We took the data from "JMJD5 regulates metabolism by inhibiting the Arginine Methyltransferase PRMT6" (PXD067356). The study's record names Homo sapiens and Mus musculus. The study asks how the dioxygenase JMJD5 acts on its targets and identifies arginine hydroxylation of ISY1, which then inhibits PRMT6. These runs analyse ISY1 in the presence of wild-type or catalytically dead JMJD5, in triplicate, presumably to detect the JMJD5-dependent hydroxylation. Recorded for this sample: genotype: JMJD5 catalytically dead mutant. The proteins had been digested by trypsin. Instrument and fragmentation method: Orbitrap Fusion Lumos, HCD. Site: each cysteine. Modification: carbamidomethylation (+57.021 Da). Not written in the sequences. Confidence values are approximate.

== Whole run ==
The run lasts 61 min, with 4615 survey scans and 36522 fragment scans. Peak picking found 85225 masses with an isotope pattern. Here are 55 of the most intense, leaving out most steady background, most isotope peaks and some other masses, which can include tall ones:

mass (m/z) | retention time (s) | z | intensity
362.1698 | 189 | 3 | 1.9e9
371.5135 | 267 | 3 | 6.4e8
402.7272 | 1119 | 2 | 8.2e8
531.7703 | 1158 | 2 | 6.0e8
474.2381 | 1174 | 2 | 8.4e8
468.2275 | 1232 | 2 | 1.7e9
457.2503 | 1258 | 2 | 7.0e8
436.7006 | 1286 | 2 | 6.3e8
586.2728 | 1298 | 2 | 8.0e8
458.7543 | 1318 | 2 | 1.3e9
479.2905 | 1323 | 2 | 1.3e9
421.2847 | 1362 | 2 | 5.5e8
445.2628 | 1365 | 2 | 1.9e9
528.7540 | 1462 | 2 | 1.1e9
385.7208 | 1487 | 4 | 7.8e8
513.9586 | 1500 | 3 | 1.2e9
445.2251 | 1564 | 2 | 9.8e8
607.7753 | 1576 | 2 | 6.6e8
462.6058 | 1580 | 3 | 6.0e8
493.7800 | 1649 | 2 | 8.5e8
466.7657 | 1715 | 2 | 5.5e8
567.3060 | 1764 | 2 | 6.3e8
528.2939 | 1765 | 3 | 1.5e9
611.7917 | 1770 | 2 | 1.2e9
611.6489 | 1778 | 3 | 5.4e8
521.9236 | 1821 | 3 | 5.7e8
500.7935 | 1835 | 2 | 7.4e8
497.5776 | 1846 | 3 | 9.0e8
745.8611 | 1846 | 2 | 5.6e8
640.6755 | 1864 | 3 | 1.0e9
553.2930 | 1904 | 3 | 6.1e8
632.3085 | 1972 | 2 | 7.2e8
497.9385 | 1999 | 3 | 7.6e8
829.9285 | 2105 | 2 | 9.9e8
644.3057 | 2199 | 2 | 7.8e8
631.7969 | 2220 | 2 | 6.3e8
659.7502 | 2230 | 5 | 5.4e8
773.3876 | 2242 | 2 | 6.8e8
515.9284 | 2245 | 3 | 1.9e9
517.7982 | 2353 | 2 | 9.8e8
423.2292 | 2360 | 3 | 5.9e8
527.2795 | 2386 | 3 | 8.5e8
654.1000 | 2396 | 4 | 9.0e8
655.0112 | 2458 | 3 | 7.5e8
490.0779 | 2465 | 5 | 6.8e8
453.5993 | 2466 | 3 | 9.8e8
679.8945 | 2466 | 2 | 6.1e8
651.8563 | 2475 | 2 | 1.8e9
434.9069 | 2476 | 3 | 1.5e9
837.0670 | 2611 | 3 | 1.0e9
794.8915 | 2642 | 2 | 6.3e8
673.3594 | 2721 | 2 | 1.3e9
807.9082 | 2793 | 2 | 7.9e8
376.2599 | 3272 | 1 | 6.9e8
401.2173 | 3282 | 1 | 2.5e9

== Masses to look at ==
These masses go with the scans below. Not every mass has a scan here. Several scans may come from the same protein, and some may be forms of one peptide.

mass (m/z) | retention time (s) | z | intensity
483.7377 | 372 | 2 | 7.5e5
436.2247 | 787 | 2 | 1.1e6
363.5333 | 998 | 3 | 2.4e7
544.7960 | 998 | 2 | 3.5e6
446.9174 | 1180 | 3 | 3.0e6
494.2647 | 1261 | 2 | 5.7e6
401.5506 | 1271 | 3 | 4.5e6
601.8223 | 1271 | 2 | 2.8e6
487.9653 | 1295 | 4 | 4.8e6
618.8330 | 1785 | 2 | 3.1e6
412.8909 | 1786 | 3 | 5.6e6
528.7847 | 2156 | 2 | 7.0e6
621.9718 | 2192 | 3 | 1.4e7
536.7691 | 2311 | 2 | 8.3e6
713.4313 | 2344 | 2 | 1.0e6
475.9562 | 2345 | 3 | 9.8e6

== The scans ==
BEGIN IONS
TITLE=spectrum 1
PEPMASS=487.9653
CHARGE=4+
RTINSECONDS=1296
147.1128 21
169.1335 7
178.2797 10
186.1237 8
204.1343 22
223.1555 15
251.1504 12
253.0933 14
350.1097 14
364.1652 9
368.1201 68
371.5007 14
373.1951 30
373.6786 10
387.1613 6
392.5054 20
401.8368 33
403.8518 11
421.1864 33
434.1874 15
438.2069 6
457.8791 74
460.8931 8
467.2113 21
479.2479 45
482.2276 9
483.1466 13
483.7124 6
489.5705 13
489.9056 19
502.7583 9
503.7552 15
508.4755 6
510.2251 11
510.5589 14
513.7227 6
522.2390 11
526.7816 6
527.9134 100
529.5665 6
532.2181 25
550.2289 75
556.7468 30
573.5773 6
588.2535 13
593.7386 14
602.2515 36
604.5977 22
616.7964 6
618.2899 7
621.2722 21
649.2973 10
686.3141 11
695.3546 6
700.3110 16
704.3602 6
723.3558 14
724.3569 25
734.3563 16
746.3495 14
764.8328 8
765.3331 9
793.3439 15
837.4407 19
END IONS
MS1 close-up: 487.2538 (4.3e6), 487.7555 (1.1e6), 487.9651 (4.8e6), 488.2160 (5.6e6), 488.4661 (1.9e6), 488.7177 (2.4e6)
Top hit: HDDDRRFTCPVEGCGK - secure
Source protein: Zinc finger protein ZXDC (ZXDC, Q2QGD7)
Labelled peaks: y1 147.1128; y2 204.1343; y3 364.1652; y4 421.1864; y5 550.2289; y6 649.2973; y7 746.3495; y7^2+ 373.6786; y12^3+ 489.5705; y13^3+ 527.9134; y15^3+ 604.5977; b2 253.0933; b3 368.1201; b4 483.1466; b8^2+ 522.2390; b9^2+ 602.2515; b9^3+ 401.8368; b10^3+ 434.1874; b11^2+ 700.3110; b11^3+ 467.2113; b12^2+ 764.8328; b12^3+ 510.2251; b13^2+ 793.3439; y2-18 186.1237; y5-18 532.2181; b3-18 350.1097; b8-17^2+ 513.7227; b9-17^2+ 593.7386; precursor-17^4+ 483.7124; int(DDR) 387.1613; y12^3+ isotope 489.9056; b12^3+ isotope 510.5589; b12^2+ isotope 765.3331

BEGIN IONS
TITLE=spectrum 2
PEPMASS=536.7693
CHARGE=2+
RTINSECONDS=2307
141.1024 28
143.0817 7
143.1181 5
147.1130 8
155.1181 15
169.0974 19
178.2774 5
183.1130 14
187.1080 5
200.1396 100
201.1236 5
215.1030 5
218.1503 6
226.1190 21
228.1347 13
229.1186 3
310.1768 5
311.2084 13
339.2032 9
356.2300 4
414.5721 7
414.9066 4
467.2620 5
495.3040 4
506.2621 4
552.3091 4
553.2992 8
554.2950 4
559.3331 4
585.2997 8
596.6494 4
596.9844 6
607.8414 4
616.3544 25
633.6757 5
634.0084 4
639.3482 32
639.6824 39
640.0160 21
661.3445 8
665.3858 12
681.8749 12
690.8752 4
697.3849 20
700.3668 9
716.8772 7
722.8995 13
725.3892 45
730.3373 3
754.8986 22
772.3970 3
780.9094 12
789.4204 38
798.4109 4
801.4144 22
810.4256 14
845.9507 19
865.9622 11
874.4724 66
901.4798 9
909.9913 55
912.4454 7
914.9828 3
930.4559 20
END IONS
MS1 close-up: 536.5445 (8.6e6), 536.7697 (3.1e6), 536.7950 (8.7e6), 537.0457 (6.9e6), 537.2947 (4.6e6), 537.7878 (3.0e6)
Top hit: [Carbamyl]-VETFSGVYK - uncertain
Source protein: Small ribosomal subunit protein eS7 (RPS7, P62081), if the peptide is right
Labelled peaks: y1 147.1130; y2 310.1768; y5 553.2992; y6 700.3668; y7 801.4144; y8 930.4559; b1 143.0817; y8-18 912.4454

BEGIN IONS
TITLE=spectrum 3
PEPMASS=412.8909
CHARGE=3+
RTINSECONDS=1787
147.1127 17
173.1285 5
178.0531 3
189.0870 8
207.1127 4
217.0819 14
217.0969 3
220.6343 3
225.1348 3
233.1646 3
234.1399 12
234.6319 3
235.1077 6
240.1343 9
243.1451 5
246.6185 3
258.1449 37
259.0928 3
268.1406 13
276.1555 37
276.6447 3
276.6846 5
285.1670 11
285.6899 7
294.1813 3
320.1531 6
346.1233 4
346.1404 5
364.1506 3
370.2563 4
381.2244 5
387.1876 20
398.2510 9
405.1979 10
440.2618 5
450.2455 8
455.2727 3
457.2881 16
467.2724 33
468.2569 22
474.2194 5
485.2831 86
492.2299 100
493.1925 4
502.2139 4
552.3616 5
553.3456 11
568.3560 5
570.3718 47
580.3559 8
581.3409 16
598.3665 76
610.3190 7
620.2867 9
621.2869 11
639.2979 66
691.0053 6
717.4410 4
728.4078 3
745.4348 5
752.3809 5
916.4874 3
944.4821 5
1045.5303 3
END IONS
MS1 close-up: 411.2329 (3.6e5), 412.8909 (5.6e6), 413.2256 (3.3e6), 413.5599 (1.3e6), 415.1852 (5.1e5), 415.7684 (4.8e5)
Top hit: QRLSLFSEEK - secure
Source protein: Centrosomal protein of 85 kDa-like (CEP85L, Q5SZL2)
Labelled peaks: y1 147.1127; y2 276.1555; y3 405.1979; y4 492.2299; y4^2+ 246.6185; y5 639.2979; y5^2+ 320.1531; y6 752.3809; b2 285.1670; b3 398.2510; b4 485.2831; b4^2+ 243.1451; b5 598.3665; b6 745.4348; y2-18 258.1449; y3-18 387.1876; y4-18 474.2194; y5-18 621.2869; b2-17 268.1406; b3-17 381.2244; b4-18 467.2724; b4-17 468.2569; b4-18^2+ 234.1399; b4-17^2+ 234.6319; b5-18 580.3559; b5-17 581.3409; b6-17 728.4078; b8-17 944.4821; a3 370.2563; a4 457.2881; a5 570.3718; a6 717.4410; int(SE-28) 189.0870; int(FS-28) 207.1127; int(SE) 217.0819; int(FS-18) 217.0969; int(FS) 235.1077; int(EE) 259.0928; int(SEE) 346.1233; int(FSE-18) 346.1404; int(FSE) 364.1506; int(FSEE) 493.1925

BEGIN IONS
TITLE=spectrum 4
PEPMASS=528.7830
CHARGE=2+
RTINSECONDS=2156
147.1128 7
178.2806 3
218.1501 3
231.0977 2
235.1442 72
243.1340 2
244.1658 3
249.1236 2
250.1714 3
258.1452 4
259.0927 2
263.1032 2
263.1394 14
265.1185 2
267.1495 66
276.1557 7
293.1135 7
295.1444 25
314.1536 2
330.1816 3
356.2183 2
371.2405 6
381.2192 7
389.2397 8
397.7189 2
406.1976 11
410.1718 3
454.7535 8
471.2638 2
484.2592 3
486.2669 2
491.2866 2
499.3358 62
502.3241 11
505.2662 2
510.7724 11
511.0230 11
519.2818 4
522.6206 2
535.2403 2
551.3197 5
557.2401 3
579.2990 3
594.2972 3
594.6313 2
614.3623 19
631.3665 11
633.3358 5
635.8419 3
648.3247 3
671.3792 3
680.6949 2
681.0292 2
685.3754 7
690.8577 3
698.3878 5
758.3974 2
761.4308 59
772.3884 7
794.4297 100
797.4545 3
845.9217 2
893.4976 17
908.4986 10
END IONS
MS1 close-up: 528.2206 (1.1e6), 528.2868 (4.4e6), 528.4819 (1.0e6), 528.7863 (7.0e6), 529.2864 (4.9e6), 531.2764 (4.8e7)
Top hit: YVYELLEK - secure
Source protein: Cotranscriptional regulator ARB2A (ARB2A, Q8WUF8)
Labelled peaks: y1 147.1128; y2 276.1557; y3 389.2397; y4 502.3241; y5 631.3665; y6 794.4297; y6^2+ 397.7189; y7 893.4976; b2 263.1394; y2-18 258.1452; a2 235.1442; int(ELL) 356.2183; int(YEL) 406.1976; int(VYEL) 505.2662; int(YELL) 519.2818
Looks chimeric with: FFFDPVRK, 2+, precursor 528.29. Ions: b2 295.1444; y4 499.3358; b4 557.2401; y5 614.3623; y6 761.4308; y7 908.4986

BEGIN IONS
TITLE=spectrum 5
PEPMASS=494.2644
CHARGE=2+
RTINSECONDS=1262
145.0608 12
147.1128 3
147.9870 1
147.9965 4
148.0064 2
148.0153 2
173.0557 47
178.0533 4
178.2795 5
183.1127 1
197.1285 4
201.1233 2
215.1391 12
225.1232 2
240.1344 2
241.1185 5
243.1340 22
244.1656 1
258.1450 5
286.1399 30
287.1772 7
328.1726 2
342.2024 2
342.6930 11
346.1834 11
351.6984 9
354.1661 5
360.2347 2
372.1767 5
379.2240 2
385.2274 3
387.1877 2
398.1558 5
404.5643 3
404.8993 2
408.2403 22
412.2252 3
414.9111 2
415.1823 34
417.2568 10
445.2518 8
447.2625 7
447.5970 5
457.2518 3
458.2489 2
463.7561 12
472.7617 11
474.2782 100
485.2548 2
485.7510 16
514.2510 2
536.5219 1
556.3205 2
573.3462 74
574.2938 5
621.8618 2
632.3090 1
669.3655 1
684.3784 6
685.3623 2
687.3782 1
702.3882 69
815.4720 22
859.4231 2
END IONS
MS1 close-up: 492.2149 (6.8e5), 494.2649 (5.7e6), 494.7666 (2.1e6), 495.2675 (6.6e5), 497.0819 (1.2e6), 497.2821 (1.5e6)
Top hit: [Carbamyl]-EIEVGGGRK - probable
Source protein: Small ribosomal subunit protein eS7 (RPS7, P62081)
Labelled peaks: y1 147.1128; y3 360.2347; y4 417.2568; y5 474.2782; y6 573.3462; y6^2+ 287.1772; y7 702.3882; y7^2+ 351.6984; y8 815.4720; y8^2+ 408.2403; b1 173.0557; b2 286.1399; b3 415.1823; b4 514.2510; y5-17 457.2518; y6-17 556.3205; y7-18 684.3784; y7-17 685.3623; y7-18^2+ 342.6930; a1 145.0608; a2 258.1450; a3 387.1877; precursor-18^2+ 485.2548; precursor-17^2+ 485.7510; int(IE-28) 215.1391; int(IE-18) 225.1232; int(IE) 243.1340; int(GGGR) 328.1726; int(IEV) 342.2024

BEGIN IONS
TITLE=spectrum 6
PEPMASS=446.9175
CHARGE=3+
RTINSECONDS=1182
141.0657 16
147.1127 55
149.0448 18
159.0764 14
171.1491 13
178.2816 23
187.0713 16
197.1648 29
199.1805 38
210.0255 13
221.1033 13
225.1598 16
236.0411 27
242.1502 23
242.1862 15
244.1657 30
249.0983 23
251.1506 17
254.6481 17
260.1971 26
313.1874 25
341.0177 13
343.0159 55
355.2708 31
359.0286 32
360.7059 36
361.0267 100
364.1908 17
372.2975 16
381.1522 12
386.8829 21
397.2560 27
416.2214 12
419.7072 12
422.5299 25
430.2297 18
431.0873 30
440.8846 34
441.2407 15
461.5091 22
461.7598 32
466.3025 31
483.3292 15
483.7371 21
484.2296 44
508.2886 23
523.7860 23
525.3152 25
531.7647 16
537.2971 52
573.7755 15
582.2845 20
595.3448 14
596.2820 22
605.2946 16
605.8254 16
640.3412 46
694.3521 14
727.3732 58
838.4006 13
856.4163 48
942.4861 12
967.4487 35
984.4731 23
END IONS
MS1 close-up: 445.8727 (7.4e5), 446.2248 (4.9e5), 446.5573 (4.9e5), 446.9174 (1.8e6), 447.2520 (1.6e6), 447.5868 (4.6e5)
Top hit: KLIQESDQHLK - secure
Source protein: Transcription elongation regulator 1 (TCERG1, O14776)
Labelled peaks: y1 147.1127; y2 260.1971; y3 397.2560; y4 525.3152; y5 640.3412; y6 727.3732; y6^2+ 364.1908; y7 856.4163; y8 984.4731; y10^2+ 605.8254; b2 242.1862; b3 355.2708; b4 483.3292; b8 942.4861; y4-17 508.2886; y4-17^2+ 254.6481; y7-18 838.4006; y7-18^2+ 419.7072; y8-17 967.4487; y8-18^2+ 483.7371; y8-17^2+ 484.2296; b2-17 225.1598; b4-17 466.3025; b5-17 595.3448; b9-17^2+ 531.7647; precursor-17^3+ 441.2407; int(IQ) 242.1502; int(HL) 251.1506; int(DQH) 381.1522

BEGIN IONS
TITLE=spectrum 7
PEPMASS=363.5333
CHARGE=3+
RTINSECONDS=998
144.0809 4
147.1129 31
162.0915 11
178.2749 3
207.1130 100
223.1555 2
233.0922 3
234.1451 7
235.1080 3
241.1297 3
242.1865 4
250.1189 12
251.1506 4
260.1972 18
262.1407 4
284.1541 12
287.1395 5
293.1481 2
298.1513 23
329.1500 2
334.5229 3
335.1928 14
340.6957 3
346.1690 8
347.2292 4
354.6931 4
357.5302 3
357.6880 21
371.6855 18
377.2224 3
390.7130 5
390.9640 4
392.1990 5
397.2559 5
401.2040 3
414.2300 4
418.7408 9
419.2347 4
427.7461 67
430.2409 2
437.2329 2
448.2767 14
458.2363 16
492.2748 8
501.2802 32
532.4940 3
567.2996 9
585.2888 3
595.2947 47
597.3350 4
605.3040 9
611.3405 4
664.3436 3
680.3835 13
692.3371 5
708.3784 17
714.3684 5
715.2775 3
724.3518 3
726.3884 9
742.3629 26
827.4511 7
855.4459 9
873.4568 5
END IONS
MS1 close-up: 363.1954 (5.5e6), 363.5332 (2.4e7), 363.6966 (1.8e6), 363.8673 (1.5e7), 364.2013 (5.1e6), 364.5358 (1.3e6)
Top hit: SFTRAEHLK - secure
Source protein: Zinc finger protein ZXDC (ZXDC, Q2QGD7) (or a close relative)
Labelled peaks: y1 147.1129; y2 260.1972; y3 397.2559; y5 597.3350; y6^2+ 377.2224; y7^2+ 427.7461; y8^2+ 501.2802; y8^3+ 334.5229; b2 235.1080; b6 692.3371; y2-18 242.1865; y7-18^2+ 418.7408; y7-17^2+ 419.2347; y8-18^2+ 492.2748; a2 207.1130; a6 664.3436; precursor-18^3+ 357.5302; int(HL-28) 223.1555; int(HL) 251.1506; int(TRAE) 458.2363

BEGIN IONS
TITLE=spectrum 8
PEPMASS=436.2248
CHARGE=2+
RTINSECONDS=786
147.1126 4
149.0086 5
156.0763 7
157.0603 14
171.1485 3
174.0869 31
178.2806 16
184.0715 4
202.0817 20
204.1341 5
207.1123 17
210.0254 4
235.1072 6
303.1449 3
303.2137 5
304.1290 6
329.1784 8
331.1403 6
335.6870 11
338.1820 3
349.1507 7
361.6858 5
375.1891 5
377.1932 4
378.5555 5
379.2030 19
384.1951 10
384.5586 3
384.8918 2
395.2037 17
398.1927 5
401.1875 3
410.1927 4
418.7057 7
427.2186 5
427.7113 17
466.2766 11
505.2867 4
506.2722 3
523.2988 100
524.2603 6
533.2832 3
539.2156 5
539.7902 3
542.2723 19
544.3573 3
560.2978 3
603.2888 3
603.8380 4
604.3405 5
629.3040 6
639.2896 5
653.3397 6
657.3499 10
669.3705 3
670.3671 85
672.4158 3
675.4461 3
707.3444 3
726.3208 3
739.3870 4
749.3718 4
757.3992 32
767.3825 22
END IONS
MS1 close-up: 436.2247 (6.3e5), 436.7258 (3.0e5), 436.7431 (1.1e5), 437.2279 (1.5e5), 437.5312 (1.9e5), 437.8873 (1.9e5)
Top hit: NSFGYRK - secure
Source protein: La-related protein 4B (LARP4B, Q92615)
Labelled peaks: y1 147.1126; y2 303.2137; y3 466.2766; y4 523.2988; y5 670.3671; y5^2+ 335.6870; y6 757.3992; y6^2+ 379.2030; b2 202.0817; b3 349.1507; y4-18 505.2867; y4-17 506.2722; y5-17 653.3397; y6-18 739.3870; b2-18 184.0715; b3-18 331.1403; a2 174.0869; precursor-18^2+ 427.2186; precursor-17^2+ 427.7113; int(SF-28) 207.1123; int(SF) 235.1072; int(GYR) 377.1932; int(FGYR) 524.2603

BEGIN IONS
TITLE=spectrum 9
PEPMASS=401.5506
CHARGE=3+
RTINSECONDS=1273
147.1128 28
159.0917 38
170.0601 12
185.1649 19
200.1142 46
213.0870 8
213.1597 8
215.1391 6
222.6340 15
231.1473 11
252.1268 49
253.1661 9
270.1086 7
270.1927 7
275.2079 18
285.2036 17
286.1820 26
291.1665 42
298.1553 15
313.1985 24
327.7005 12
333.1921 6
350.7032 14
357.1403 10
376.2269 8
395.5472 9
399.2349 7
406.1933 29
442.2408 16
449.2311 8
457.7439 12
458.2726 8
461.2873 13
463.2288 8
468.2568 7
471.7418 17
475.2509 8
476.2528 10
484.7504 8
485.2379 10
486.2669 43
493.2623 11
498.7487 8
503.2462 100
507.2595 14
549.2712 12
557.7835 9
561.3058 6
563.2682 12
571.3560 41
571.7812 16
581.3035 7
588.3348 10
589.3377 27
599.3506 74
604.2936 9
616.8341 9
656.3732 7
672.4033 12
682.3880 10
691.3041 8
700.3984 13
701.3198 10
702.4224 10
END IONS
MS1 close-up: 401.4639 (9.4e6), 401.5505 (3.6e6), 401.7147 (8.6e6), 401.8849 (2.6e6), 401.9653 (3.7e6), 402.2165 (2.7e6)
Top hit: LRESLTPDGSK - secure
Source protein: Centrosomal protein of 85 kDa-like (CEP85L, Q5SZL2)
Labelled peaks: y1 147.1128; y3 291.1665; y4 406.1933; y5 503.2462; y5^2+ 252.1268; y6 604.2936; b2 270.1927; b3 399.2349; b4 486.2669; b5 599.3506; b6 700.3984; b6^2+ 350.7032; y5-18 485.2379; b2-17 253.1661; b4-18 468.2568; b6-18 682.3880; b9-18^2+ 476.2528; a4 458.2726; a5 571.3560; a6 672.4033; precursor-18^3+ 395.5472; int(PD) 213.0870; int(LT) 215.1391; int(PDG) 270.1086; int(PDGS) 357.1403

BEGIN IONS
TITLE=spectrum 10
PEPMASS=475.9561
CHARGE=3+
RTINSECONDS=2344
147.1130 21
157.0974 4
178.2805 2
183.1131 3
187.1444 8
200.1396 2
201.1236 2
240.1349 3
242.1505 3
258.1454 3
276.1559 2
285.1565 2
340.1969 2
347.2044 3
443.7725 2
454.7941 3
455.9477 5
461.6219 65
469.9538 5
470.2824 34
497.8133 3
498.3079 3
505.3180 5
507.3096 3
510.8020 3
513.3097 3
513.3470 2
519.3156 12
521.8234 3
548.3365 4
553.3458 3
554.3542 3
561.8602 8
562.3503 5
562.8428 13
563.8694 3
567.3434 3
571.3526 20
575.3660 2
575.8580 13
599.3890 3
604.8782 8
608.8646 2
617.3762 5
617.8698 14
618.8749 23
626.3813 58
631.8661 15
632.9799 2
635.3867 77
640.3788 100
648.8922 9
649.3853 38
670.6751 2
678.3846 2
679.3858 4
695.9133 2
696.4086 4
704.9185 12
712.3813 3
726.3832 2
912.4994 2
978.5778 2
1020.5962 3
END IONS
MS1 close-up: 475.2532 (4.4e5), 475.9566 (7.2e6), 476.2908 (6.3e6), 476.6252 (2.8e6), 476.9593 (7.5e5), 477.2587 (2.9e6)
Top hit: [Carbamyl]-IQVRLVRELEK - probable
Source protein: Small ribosomal subunit protein eS7 (RPS7, P62081)
Labelled peaks: y1 147.1130; y2 276.1559; y7^2+ 443.7725; y8^2+ 521.8234; y9^2+ 571.3526; y10^2+ 635.3867; b1 157.0974; b2 285.1565; b7^2+ 454.7941; b8^2+ 519.3156; b9^2+ 575.8580; b10^2+ 640.3788; y2-18 258.1454; y8-17^2+ 513.3097; y9-18^2+ 562.3503; y9-17^2+ 562.8428; y10-18^2+ 626.3813; b8-17 1020.5962; b8-17^2+ 510.8020; b9-17^2+ 567.3434; b10-17^2+ 631.8661; precursor-18^3+ 469.9538; precursor-17^3+ 470.2824; int(LVRE) 498.3079

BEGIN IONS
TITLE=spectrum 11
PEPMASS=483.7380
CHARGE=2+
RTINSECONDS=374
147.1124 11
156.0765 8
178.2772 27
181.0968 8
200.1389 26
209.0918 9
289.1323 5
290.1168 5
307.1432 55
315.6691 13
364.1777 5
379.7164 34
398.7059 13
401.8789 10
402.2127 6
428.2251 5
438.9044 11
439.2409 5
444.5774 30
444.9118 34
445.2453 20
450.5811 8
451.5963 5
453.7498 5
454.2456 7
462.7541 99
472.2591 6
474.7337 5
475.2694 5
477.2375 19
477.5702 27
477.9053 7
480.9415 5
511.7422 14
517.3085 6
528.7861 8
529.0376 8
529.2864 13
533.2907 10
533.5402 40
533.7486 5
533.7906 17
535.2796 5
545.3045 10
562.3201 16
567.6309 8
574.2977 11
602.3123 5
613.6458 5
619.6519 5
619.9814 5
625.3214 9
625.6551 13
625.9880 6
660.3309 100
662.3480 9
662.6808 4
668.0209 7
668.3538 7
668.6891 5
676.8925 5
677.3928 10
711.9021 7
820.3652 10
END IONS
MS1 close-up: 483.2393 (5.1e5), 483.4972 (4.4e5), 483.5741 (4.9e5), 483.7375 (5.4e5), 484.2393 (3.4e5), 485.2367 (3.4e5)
Top hit: RSSTLDCK - uncertain
Source protein: Centrosomal protein of 85 kDa-like (CEP85L, Q5SZL2), if the peptide is right
Labelled peaks: y1 147.1124; y2 307.1432; b5 545.3045; b6 660.3309; b7 820.3652; y2-18 289.1323; y2-17 290.1168; a5 517.3085; precursor-18^2+ 474.7337

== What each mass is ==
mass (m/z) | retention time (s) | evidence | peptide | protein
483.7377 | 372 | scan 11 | RSSTLDCK (only a guess) | CEP85L, if the peptide is right
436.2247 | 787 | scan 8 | NSFGYRK | LARP4B
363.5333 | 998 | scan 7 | SFTRAEHLK | ZXDC (or a close relative)
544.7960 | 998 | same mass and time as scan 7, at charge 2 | SFTRAEHLK | ZXDC (or a close relative)
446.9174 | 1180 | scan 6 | KLIQESDQHLK | TCERG1
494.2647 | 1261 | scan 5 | [Carbamyl]-EIEVGGGRK | RPS7
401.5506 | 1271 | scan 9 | LRESLTPDGSK | CEP85L
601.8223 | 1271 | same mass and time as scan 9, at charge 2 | LRESLTPDGSK | CEP85L
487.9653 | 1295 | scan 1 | HDDDRRFTCPVEGCGK | ZXDC
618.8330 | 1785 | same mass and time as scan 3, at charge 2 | QRLSLFSEEK | CEP85L
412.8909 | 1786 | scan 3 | QRLSLFSEEK | CEP85L
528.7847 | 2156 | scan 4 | YVYELLEK | ARB2A
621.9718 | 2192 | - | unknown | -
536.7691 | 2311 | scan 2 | [Carbamyl]-VETFSGVYK (only a guess) | RPS7, if the peptide is right
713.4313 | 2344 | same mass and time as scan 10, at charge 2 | [Carbamyl]-IQVRLVRELEK | RPS7
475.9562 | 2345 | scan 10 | [Carbamyl]-IQVRLVRELEK | RPS7

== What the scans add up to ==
- Scans 1 and 7: 2 peptides of Zinc finger protein ZXDC (ZXDC, Q2QGD7). These scans cover residues 382-406 of its 858 residues. 1 of the peptides could also come from a close relative.
- Scans 3 and 9: 2 peptides of Centrosomal protein of 85 kDa-like (CEP85L, Q5SZL2). These scans cover residues 114-124 and 464-473 of its 805 residues. Scan 11 may belong here too.
- Scans 5 and 10: 2 peptides of Small ribosomal subunit protein eS7 (RPS7, P62081). These scans cover residues 50-58 and 75-85 of its 194 residues. Scan 2 may belong here too.